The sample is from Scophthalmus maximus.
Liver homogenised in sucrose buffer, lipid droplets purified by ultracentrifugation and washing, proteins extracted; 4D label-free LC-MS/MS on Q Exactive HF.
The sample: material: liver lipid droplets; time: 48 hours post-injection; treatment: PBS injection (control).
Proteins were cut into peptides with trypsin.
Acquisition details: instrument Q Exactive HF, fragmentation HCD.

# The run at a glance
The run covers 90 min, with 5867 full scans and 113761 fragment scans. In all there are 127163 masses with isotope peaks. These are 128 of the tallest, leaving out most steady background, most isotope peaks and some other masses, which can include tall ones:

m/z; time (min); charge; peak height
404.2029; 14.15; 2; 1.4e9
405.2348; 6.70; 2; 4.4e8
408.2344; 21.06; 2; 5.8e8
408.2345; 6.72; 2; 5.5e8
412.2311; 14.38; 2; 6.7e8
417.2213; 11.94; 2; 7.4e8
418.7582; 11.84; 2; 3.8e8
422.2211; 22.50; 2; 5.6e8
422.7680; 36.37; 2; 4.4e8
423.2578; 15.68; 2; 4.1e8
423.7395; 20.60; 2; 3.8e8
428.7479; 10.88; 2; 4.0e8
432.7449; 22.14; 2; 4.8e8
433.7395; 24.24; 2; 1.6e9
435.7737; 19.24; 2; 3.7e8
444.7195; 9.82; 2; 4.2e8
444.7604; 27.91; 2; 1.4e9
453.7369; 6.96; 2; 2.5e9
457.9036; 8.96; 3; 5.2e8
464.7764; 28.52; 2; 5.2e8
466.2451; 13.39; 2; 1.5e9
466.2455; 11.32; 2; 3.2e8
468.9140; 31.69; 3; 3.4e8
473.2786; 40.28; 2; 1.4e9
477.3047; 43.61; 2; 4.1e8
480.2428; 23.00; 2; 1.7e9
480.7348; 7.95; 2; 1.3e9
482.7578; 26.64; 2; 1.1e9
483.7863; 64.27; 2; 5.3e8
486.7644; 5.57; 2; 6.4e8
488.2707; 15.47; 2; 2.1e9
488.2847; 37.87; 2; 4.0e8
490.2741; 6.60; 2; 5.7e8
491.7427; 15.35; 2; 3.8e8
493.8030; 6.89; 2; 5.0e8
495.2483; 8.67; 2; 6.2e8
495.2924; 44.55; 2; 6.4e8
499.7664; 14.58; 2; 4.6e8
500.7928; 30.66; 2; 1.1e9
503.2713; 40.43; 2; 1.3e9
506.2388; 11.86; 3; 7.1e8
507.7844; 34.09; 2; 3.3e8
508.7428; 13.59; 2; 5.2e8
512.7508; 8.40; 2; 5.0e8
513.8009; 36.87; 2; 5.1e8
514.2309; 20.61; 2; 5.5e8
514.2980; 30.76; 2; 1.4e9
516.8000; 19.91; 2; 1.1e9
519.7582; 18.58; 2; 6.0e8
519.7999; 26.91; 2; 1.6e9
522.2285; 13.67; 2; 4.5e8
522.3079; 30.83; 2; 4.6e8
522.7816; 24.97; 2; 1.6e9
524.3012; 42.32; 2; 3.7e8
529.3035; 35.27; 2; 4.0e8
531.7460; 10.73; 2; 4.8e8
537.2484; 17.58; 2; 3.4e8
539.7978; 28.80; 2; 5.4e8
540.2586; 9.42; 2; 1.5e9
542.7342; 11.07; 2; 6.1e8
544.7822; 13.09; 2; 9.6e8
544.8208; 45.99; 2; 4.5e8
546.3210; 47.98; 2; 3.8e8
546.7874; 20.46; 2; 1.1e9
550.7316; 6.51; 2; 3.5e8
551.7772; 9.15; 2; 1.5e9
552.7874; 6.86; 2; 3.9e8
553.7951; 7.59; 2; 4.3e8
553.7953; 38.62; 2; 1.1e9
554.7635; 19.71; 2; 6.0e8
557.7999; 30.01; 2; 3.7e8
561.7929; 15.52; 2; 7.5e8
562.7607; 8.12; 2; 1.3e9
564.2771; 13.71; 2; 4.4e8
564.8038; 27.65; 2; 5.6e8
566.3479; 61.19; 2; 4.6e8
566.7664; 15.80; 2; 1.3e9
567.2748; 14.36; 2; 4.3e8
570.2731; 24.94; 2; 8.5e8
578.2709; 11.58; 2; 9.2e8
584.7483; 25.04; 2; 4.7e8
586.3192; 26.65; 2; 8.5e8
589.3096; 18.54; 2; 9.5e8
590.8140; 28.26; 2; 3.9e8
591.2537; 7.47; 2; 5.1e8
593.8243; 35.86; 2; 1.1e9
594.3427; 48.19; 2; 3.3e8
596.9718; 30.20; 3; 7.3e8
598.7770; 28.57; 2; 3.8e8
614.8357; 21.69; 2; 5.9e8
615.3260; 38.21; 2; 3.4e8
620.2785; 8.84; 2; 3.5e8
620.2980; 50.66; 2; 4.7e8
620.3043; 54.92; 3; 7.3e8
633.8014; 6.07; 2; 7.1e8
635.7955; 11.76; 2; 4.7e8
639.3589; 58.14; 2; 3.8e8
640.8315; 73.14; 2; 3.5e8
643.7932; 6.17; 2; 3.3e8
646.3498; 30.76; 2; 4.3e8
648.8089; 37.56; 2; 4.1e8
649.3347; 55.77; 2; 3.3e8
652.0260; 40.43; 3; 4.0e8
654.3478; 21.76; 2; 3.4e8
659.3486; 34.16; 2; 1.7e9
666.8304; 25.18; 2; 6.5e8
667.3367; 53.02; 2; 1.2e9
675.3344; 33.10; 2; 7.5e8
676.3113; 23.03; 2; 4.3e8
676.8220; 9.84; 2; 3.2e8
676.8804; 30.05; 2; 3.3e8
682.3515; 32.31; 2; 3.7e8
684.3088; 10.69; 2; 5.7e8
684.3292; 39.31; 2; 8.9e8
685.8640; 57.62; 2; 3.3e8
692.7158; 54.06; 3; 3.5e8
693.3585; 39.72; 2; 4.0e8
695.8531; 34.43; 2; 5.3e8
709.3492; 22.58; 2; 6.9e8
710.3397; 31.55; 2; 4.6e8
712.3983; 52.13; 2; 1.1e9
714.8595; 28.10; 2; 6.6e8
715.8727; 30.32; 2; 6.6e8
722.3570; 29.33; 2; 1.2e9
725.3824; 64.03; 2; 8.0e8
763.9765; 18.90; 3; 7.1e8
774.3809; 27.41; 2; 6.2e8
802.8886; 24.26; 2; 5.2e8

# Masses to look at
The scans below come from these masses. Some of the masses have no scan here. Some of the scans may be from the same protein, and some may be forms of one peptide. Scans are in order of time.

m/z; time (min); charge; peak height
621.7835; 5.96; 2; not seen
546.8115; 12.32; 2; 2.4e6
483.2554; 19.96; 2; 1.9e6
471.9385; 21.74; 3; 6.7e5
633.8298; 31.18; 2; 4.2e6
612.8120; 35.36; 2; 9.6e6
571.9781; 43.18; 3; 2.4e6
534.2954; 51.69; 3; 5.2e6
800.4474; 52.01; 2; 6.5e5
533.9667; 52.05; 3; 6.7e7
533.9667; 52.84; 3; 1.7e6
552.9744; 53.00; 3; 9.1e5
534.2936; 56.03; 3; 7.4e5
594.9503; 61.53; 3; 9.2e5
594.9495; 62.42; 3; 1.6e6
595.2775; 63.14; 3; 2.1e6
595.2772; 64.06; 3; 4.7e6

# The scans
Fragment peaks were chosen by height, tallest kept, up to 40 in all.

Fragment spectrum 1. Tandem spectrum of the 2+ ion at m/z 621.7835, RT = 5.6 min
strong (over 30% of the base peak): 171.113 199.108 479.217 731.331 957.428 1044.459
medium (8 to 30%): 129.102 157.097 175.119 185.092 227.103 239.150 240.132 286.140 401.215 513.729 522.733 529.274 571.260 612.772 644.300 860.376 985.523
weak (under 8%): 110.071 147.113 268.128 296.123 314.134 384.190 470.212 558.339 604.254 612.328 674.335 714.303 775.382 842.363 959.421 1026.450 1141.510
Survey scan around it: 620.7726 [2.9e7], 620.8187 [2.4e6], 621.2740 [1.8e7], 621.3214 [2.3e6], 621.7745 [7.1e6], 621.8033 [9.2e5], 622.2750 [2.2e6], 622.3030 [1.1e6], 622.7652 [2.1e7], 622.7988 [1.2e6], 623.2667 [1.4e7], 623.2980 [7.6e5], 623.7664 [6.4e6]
Matched peaks: 175.119 y1 +R; 401.215 y3 +PE; 529.274 y5 +GA; 644.300 y6 +D; 731.331 y7 +S; 860.376 y8 +E; 957.428 y9 +P; 479.217 y9^2; 1044.459 y10 +S; 522.733 y10^2; 1141.510 y11 +P; 571.260 y11^2; 199.108 b2 +TP; 286.140 b3 +S; 384.190 y3-17; 470.212 y9-18^2; 1026.450 y10-18; 513.729 y10-18^2; 268.128 b3-18; 171.113 a2; 157.097 internal-PS-28; 185.092 internal-PS; 227.103 internal-PE; 296.123 internal-SPE-18; 314.134 internal-SPE
Possible peptides:
1. TPSPESDGAPER	very strong
Protein: aromatase (SMAX5B_011491, A0A2U9BMZ4)

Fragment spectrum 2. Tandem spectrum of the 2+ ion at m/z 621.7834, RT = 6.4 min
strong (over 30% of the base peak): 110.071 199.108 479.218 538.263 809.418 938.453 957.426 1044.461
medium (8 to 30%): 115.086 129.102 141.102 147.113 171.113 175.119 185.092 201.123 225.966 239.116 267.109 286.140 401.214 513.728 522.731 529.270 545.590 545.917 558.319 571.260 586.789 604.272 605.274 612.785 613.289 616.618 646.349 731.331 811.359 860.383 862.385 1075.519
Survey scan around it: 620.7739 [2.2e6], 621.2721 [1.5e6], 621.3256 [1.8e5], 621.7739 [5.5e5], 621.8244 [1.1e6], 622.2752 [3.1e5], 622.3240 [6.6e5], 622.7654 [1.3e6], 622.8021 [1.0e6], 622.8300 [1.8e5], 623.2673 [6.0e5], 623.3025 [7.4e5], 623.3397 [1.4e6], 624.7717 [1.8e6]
Same precursor as scan 1. Shared peaks include scan 1's y3, y5, y7, y9, y9^2, y10, y10^2 and y11^2.
Matched peaks: 175.119 y1 +R; 401.214 y3 +PE; 529.270 y5 +GA; 731.331 y7 +SD; 957.426 y9 +PE; 479.218 y9^2; 1044.461 y10 +S; 522.731 y10^2; 571.260 y11^2 +P; 199.108 b2 +TP; 286.140 b3 +S; 513.728 y10-18^2; 171.113 a2; 185.092 internal-PS
Possible peptides:
1. TPSPESDGAPER	very strong
Protein: aromatase (SMAX5B_011491, A0A2U9BMZ4)
Probably mixed in: APHEYAVETAR (2+, m/z 622.31): 646.349 y6; 809.418 y7; 938.453 y8; 1075.519 y9

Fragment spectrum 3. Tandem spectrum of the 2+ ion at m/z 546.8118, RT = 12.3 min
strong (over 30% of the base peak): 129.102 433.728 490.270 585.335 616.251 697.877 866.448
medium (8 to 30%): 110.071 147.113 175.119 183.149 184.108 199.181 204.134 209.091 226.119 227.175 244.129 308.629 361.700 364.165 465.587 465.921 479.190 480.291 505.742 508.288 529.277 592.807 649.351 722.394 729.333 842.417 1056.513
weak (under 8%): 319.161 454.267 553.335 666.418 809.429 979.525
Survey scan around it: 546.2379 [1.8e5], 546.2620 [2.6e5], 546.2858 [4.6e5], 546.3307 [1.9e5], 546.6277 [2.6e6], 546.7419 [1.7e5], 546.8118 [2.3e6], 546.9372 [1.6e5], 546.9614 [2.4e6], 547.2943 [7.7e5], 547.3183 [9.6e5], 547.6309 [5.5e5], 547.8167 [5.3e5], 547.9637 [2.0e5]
Matched peaks: 175.119 y1 +R; 585.335 y5; 722.394 y6 +H; 361.700 y6^2; 809.429 y7 +S; 866.448 y8 +G; 433.728 y8^2; 979.525 y9 +L; 490.270 y9^2; 227.175 b2 +LL; 508.288 b5 +GSH; 199.181 a2; 480.291 a5; 364.165 internal-HPE; 110.071 imm. H
Possible peptides:
1. LLGSHPEALR	very strong
Protein: aromatase (SMAX5B_011491, A0A2U9BMZ4)

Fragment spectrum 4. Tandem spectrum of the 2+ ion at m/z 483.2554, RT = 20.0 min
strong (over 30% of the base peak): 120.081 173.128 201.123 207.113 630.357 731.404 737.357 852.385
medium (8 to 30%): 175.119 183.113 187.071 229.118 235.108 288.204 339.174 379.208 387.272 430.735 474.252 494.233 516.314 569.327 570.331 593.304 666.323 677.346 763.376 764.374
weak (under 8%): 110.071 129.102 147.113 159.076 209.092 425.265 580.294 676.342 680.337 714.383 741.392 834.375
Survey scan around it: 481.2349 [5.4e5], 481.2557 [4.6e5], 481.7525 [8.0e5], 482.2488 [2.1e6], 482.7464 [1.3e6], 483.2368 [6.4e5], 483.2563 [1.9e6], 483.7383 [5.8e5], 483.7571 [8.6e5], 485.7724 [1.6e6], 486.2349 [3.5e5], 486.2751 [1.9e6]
Matched peaks: 175.119 y1 +R; 288.204 y2 +I; 387.272 y3 +V; 516.314 y4 +E; 630.357 y5 +N; 731.404 y6 +T; 235.108 b2 +SF; 714.383 y6-17; 430.735 y7-18^2; 207.113 a2; 474.252 prec-18^2; 201.123 internal-EV-28; 229.118 internal-EV; 120.081 imm. F
Possible peptides:
1. SFTNEVIR	very strong
Protein: aromatase (SMAX5B_011491, A0A2U9BMZ4)

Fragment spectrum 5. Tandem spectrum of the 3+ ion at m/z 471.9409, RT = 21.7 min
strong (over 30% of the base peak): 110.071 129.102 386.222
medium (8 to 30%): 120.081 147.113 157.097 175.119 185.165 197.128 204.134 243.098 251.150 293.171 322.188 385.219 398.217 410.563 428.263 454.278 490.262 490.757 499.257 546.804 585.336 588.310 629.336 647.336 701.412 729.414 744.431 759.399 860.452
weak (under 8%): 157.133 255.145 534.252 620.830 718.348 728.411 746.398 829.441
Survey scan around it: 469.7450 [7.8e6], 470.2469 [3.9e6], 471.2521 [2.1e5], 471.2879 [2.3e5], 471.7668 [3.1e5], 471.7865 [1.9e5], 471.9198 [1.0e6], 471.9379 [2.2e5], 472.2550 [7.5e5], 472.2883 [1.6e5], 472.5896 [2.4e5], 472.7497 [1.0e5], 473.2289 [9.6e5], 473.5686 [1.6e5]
Matched peaks: 175.119 y1 +R; 585.336 y5; 293.171 y5^2; 490.262 y9^2; 546.804 y10^2 +L; 410.563 y11^3 +H; 322.188 b3 +ALH; 157.133 a2; 110.071 imm. H
Possible peptides:
1. ALHLLGSHPEALR	weak
Protein: aromatase (SMAX5B_011491, A0A2U9BMZ4), if the peptide is right

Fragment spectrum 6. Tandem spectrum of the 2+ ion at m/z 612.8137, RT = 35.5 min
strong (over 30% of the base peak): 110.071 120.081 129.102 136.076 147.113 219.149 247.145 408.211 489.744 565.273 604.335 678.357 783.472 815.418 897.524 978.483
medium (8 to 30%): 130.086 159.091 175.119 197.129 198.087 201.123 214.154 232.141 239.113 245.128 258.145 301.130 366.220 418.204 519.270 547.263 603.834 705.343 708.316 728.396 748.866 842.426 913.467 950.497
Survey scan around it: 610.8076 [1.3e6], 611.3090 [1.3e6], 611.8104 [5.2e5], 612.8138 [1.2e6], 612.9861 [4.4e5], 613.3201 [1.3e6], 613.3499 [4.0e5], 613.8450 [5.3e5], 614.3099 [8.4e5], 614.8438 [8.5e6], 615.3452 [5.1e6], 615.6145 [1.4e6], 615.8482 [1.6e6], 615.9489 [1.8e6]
Matched peaks: 175.119 y1 +R; 232.141 y2 +G; 418.204 y4 +GE; 565.273 y5 +F; 678.357 y6 +L; 815.418 y7 +H; 408.211 y7^2; 978.483 y8 +Y; 489.744 y8^2; 247.145 b2 +FV; 547.263 b4 +YH; 219.149 a2; 519.270 a4; 301.130 internal-YH; 110.071 imm. H; 120.081 imm. F; 136.076 imm. Y
Possible peptides:
1. FVYHLFGEGR	very strong
Protein: aromatase (SMAX5B_011491, A0A2U9BMZ4)

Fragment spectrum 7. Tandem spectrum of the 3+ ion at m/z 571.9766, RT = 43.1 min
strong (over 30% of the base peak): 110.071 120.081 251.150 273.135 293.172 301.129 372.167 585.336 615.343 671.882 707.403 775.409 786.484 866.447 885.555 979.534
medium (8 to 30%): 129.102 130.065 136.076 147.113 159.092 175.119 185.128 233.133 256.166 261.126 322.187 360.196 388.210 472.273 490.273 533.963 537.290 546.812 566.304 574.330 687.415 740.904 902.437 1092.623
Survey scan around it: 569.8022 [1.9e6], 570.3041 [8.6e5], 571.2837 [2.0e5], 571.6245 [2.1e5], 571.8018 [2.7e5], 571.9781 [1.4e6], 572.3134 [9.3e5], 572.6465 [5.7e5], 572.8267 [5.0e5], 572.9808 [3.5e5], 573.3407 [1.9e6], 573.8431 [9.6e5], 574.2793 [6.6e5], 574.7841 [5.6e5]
Compared with scan 3, the neutral mass is about 621.30 Da heavier. The peaks in common include scan 3's y1, y5, y8, y9 and y9^2.
Matched peaks: 175.119 y1 +R; 585.336 y5; 293.172 y5^2; 866.447 y8 +GSH; 979.534 y9 +L; 490.273 y9^2; 1092.623 y10 +L; 546.812 y10^2; 615.343 y11^2 +H; 671.882 y12^2 +L; 707.403 y13^2 +A; 533.963 y14^3 +W; 301.129 b2 +NW; 372.167 b3 +A; 273.135 a2; 566.304 prec-17^3; 185.128 internal-AL; 251.150 internal-LH; 322.187 internal-ALH; 110.071 imm. H; 159.092 imm. W
Possible peptides:
1. NWALHLLGSHPEALR	very strong
Protein: aromatase (SMAX5B_011491, A0A2U9BMZ4)

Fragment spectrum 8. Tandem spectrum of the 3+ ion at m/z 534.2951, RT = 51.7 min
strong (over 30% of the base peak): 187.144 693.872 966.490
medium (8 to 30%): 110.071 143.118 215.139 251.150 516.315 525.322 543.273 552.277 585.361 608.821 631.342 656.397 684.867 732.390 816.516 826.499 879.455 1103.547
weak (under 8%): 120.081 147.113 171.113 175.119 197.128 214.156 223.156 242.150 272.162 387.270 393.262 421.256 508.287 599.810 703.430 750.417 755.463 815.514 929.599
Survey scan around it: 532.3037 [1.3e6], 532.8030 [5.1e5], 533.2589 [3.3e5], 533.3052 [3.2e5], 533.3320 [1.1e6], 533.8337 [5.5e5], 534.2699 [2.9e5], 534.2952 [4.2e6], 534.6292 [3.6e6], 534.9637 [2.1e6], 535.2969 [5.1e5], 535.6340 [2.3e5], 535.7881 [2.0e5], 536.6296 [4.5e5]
Against scan 4, this peptide measures about 635.37 Da heavier. The peaks in common include scan 4's y1, y3 and y4.
Matched peaks: 175.119 y1 +R; 387.270 y3 +VI; 516.315 y4 +E; 631.342 y5 +N[Deamidated]; 732.390 y6 +T; 879.455 y7 +F; 966.490 y8 +S; 1103.547 y9 +H; 552.277 y9^2; 608.821 y10^2 +L; 693.872 y12^2 +GI; 750.417 y13^2 +L; 215.139 b2 +TL; 272.162 b3 +G; 543.273 y9-18^2; 599.810 y10-18^2; 684.867 y12-18^2; 197.128 b2-18; 187.144 a2; 143.118 internal-LG-28; 171.113 internal-LG; 223.156 internal-LH-28; 251.150 internal-LH; 421.256 internal-GILH; 110.071 imm. H; 120.081 imm. F
Possible peptides:
1. TLGILHSFTN[Deamidated]EVIR	very strong
Protein: aromatase (SMAX5B_011491, A0A2U9BMZ4)

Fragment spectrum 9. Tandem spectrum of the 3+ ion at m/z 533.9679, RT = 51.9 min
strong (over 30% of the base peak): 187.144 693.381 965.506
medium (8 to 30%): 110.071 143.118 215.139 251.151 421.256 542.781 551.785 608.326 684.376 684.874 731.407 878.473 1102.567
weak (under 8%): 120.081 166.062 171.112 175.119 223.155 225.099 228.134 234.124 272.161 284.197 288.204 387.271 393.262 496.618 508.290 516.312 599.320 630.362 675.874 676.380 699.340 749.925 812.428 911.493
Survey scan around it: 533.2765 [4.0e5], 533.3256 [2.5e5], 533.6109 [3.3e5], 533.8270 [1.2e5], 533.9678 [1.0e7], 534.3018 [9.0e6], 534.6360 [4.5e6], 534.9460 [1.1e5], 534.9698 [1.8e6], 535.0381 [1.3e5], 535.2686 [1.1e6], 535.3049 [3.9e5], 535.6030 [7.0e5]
Against scan 8, this peptide measures about 0.98 Da lighter. Shared peaks include that scan's b2, b3, y1, y3 and y4. Moved by the same mass: that scan's y5 to 630.362, y6 to 731.407, y7 to 878.473, y8 to 965.506, y9 to 1102.567.
Matched peaks: 175.119 y1 +R; 288.204 y2 +I; 387.271 y3 +V; 516.312 y4 +E; 630.362 y5 +N; 731.407 y6 +T; 878.473 y7 +F; 965.506 y8 +S; 1102.567 y9 +H; 551.785 y9^2; 608.326 y10^2 +L; 693.381 y12^2 +GI; 749.925 y13^2 +L; 215.139 b2 +TL; 272.161 b3 +G; 542.781 y9-18^2; 599.320 y10-18^2; 684.376 y12-18^2; 684.874 y12-17^2; 187.144 a2; 143.118 internal-LG-28; 171.112 internal-LG; 223.155 internal-LH-28; 225.099 internal-HS; 251.151 internal-LH; 284.197 internal-LGI; 421.256 internal-GILH; 110.071 imm. H; 120.081 imm. F
Possible peptides:
1. TLGILHSFTNEVIR	very strong
Protein: aromatase (SMAX5B_011491, A0A2U9BMZ4)

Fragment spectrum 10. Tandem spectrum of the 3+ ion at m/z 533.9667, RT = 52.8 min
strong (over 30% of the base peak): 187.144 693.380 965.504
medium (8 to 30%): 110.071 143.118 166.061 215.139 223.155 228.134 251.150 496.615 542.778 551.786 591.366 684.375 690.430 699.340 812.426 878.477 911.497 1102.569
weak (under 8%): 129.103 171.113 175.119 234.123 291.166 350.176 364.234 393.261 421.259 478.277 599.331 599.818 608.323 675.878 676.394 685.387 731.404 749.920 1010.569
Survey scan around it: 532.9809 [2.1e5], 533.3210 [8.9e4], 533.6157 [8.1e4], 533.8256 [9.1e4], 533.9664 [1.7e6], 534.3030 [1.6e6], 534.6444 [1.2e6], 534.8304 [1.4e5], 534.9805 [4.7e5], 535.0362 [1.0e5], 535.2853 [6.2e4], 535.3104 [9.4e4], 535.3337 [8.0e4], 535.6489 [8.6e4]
Same precursor as scan 9. Recurring here: scan 9's y6, y7, y8, y9, y9^2, y10^2, y12^2 and y13^2.
Matched peaks: 175.119 y1 +R; 731.404 y6; 878.477 y7 +F; 965.504 y8 +S; 1102.569 y9 +H; 551.786 y9^2; 608.323 y10^2 +L; 693.380 y12^2 +GI; 749.920 y13^2 +L; 215.139 b2 +TL; 542.778 y9-18^2; 599.818 y10-17^2; 684.375 y12-18^2; 187.144 a2; 143.118 internal-LG-28; 171.113 internal-LG; 223.155 internal-LH-28; 251.150 internal-LH; 364.234 internal-ILH; 110.071 imm. H
Possible peptides:
1. TLGILHSFTNEVIR	very strong
Protein: aromatase (SMAX5B_011491, A0A2U9BMZ4)

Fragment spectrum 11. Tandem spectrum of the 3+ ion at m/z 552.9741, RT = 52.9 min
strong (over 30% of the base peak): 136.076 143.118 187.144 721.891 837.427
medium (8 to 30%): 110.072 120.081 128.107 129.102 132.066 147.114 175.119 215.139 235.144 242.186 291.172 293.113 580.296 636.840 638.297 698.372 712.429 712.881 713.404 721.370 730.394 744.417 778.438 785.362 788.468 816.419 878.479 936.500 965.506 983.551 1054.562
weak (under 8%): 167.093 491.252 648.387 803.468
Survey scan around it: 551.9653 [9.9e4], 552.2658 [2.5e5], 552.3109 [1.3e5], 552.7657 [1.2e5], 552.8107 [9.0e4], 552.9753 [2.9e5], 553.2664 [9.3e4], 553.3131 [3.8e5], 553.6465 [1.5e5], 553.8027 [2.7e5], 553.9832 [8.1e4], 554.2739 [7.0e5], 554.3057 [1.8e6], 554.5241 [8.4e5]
Relative to scan 9, this peptide measures about 57.02 Da heavier. Shared peaks include that scan's b2, y1, y7 and y8. Moved by the same mass, divided by the ion's charge: that scan's y9^2 to 580.296, y10^2 to 636.840, y12^2 to 721.891, y13^2 to 778.438.
Matched peaks: 175.119 y1 +R; 878.479 y7; 965.506 y8 +S; 580.296 y9^2 +H[Carbamidomethyl]; 636.840 y10^2 +L; 721.891 y12^2 +GI; 778.438 y13^2 +L; 215.139 b2 +TL; 712.881 y12-18^2; 187.144 a2; 110.072 imm. H; 120.081 imm. F
Possible peptides:
1. TLGILH[Carbamidomethyl]SFTNEVIR	strong
Protein: aromatase (SMAX5B_011491, A0A2U9BMZ4)

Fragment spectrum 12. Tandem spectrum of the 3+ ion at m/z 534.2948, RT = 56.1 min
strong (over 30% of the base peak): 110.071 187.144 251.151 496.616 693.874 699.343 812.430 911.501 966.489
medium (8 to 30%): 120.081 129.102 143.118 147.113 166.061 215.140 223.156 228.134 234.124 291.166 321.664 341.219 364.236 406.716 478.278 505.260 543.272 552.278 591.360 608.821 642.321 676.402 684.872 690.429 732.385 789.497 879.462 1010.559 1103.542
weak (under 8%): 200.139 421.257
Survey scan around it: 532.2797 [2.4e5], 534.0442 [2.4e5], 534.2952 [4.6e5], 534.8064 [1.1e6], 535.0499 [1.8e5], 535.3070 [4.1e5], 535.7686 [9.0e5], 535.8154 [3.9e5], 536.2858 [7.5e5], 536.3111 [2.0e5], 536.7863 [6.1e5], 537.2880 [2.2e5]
Same precursor as scan 8, but 4 min later. The peaks in common include scan 8's b2, y6, y7, y8, y9, y9^2, y10^2 and y12^2.
Matched peaks: 732.385 y6; 879.462 y7 +F; 966.489 y8 +S; 1103.542 y9 +H; 552.278 y9^2; 608.821 y10^2 +L; 693.874 y12^2 +GI; 215.140 b2 +TL; 543.272 y9-18^2; 684.872 y12-18^2; 187.144 a2; 223.156 internal-LH-28; 251.151 internal-LH; 364.236 internal-ILH; 421.257 internal-GILH; 110.071 imm. H; 120.081 imm. F
Possible peptides:
1. TLGILHSFTN[Deamidated]EVIR	strong
Protein: aromatase (SMAX5B_011491, A0A2U9BMZ4)

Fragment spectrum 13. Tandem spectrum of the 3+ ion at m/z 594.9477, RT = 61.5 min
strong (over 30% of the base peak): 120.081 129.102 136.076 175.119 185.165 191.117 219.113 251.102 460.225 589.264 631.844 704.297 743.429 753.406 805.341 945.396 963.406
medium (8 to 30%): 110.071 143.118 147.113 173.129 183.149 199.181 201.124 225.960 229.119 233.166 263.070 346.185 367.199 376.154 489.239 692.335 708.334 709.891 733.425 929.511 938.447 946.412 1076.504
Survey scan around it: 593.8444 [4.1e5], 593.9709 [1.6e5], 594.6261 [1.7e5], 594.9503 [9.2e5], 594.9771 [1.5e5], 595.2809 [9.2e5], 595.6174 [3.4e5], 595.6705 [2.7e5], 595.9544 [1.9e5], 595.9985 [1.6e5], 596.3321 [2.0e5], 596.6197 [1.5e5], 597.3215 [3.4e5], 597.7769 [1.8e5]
Matched peaks: 175.119 y1 +R; 346.185 y3 +GN; 460.225 y4 +N; 589.264 y5 +E; 704.297 y6 +D; 805.341 y7 +T; 963.406 y9 +GT; 1076.504 y10 +L; 219.113 b2 +AF; 945.396 y9-18; 191.117 a2; 201.124 internal-LD-28; 229.119 internal-LD; 263.070 internal-DM[Oxidation]; 376.154 internal-LDM[Oxidation]; 489.239 internal-LDM[Oxidation]L; 120.081 imm. F
Possible peptides:
1. AFLDM[Oxidation]LLGTTDENGNR	very strong
Protein: aromatase (SMAX5B_011491, A0A2U9BMZ4)

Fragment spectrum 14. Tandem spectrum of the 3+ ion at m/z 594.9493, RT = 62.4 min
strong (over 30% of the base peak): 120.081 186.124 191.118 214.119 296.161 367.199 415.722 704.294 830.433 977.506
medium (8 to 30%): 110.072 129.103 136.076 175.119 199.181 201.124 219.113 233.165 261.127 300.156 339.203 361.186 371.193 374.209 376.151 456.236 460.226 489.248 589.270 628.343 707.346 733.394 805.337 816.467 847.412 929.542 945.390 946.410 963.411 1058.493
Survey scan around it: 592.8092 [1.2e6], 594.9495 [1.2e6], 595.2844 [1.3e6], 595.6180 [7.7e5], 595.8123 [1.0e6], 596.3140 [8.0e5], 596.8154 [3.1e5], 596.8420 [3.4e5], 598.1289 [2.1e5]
The same precursor as scan 13. Recurring here: that scan's b2, y1, y4, y5, y6, y7 and y9.
Matched peaks: 175.119 y1 +R; 460.226 y4 +NGN; 589.270 y5 +E; 704.294 y6 +D; 805.337 y7 +T; 963.411 y9 +GT; 219.113 b2 +AF; 707.346 b6; 945.390 y9-18; 1058.493 y10-18; 191.118 a2; 374.209 internal-M[Oxidation]LL; 376.151 internal-LDM[Oxidation]; 120.081 imm. F
Possible peptides:
1. AFLDM[Oxidation]LLGTTDENGNR	very strong
Protein: aromatase (SMAX5B_011491, A0A2U9BMZ4)

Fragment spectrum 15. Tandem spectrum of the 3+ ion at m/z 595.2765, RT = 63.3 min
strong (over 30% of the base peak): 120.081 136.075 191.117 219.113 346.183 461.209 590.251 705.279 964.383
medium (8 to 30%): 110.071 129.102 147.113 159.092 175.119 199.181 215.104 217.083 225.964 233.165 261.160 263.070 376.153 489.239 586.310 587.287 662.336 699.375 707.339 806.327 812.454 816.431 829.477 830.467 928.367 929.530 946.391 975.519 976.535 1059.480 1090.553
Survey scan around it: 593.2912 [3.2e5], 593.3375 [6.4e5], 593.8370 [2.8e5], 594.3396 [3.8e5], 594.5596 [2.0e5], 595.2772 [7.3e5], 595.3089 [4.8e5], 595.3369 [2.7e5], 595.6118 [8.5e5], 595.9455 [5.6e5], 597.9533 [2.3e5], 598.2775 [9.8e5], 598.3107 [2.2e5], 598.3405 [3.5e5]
Compared with scan 14, the neutral mass is about 0.98 Da heavier. Recurring here: scan 14's b2, b6 and y1. Moved by the same mass: scan 14's y4 to 461.209, y5 to 590.251, y6 to 705.279, y7 to 806.327.
Matched peaks: 175.119 y1 +R; 346.183 y3 +GN; 461.209 y4 +N[Deamidated]; 590.251 y5 +E; 705.279 y6 +D; 806.327 y7 +T; 219.113 b2 +AF; 707.339 b6; 946.391 y9-18; 191.117 a2; 217.083 internal-TD; 233.165 internal-FL-28; 261.160 internal-FL; 263.070 internal-DM[Oxidation]; 376.153 internal-LDM[Oxidation]; 489.239 internal-LDM[Oxidation]L; 120.081 imm. F
Possible peptides:
1. AFLDM[Oxidation]LLGTTDEN[Deamidated]GNR	very strong
Protein: aromatase (SMAX5B_011491, A0A2U9BMZ4)

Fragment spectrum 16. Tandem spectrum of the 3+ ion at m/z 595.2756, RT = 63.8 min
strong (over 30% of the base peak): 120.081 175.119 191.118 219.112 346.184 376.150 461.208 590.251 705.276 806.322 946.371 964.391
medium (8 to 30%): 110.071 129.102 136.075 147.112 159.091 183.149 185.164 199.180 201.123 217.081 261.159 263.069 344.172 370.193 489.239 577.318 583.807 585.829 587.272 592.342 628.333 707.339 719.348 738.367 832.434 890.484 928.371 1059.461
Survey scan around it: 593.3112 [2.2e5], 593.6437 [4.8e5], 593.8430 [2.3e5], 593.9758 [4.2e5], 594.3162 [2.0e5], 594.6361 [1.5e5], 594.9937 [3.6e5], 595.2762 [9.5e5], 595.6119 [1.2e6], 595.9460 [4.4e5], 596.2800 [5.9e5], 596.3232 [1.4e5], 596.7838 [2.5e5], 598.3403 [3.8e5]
The same precursor as scan 15. The peaks in common include that scan's b2, b6, y1, y3, y4, y5, y6 and y7.
Matched peaks: 175.119 y1 +R; 346.184 y3 +GN; 461.208 y4 +N[Deamidated]; 590.251 y5 +E; 705.276 y6 +D; 806.322 y7 +T; 964.391 y9 +GT; 219.112 b2 +AF; 707.339 b6; 946.371 y9-18; 1059.461 y10-18; 587.272 y11-17^2; 191.118 a2; 217.081 internal-TD; 261.159 internal-FL; 263.069 internal-DM[Oxidation]; 376.150 internal-LDM[Oxidation]; 489.239 internal-LDM[Oxidation]L; 120.081 imm. F
Possible peptides:
1. AFLDM[Oxidation]LLGTTDEN[Deamidated]GNR	very strong
Protein: aromatase (SMAX5B_011491, A0A2U9BMZ4)

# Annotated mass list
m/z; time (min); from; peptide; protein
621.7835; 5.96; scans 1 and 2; TPSPESDGAPER; aromatase (A0A2U9BMZ4)
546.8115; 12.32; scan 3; LLGSHPEALR; aromatase (A0A2U9BMZ4)
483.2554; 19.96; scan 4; SFTNEVIR; aromatase (A0A2U9BMZ4)
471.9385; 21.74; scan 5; ALHLLGSHPEALR (only a guess); aromatase (A0A2U9BMZ4), if the peptide is right
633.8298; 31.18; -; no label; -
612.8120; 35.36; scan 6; FVYHLFGEGR; aromatase (A0A2U9BMZ4)
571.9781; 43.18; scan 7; NWALHLLGSHPEALR; aromatase (A0A2U9BMZ4)
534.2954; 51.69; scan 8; TLGILHSFTN[Deamidated]EVIR; aromatase (A0A2U9BMZ4)
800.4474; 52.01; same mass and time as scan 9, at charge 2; TLGILHSFTNEVIR; aromatase (A0A2U9BMZ4)
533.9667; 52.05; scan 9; TLGILHSFTNEVIR; aromatase (A0A2U9BMZ4)
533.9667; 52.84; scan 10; TLGILHSFTNEVIR; aromatase (A0A2U9BMZ4)
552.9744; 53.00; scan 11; TLGILH[Carbamidomethyl]SFTNEVIR; aromatase (A0A2U9BMZ4)
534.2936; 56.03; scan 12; TLGILHSFTN[Deamidated]EVIR; aromatase (A0A2U9BMZ4)
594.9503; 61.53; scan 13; AFLDM[Oxidation]LLGTTDENGNR; aromatase (A0A2U9BMZ4)
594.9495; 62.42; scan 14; AFLDM[Oxidation]LLGTTDENGNR; aromatase (A0A2U9BMZ4)
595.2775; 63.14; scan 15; AFLDM[Oxidation]LLGTTDEN[Deamidated]GNR; aromatase (A0A2U9BMZ4)
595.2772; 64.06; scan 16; AFLDM[Oxidation]LLGTTDEN[Deamidated]GNR; aromatase (A0A2U9BMZ4)

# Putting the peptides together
- Scans 1, 2, 3, 4, 6, 7, 8, 9, 10, 11, 12, 13, 14, 15 and 16: 7 peptides of aromatase (SMAX5B_011491, A0A2U9BMZ4). These scans cover residues 236-245, 250-263, 269-280, 287-302 and 328-342 of its 540 residues. Scan 5 may belong here too.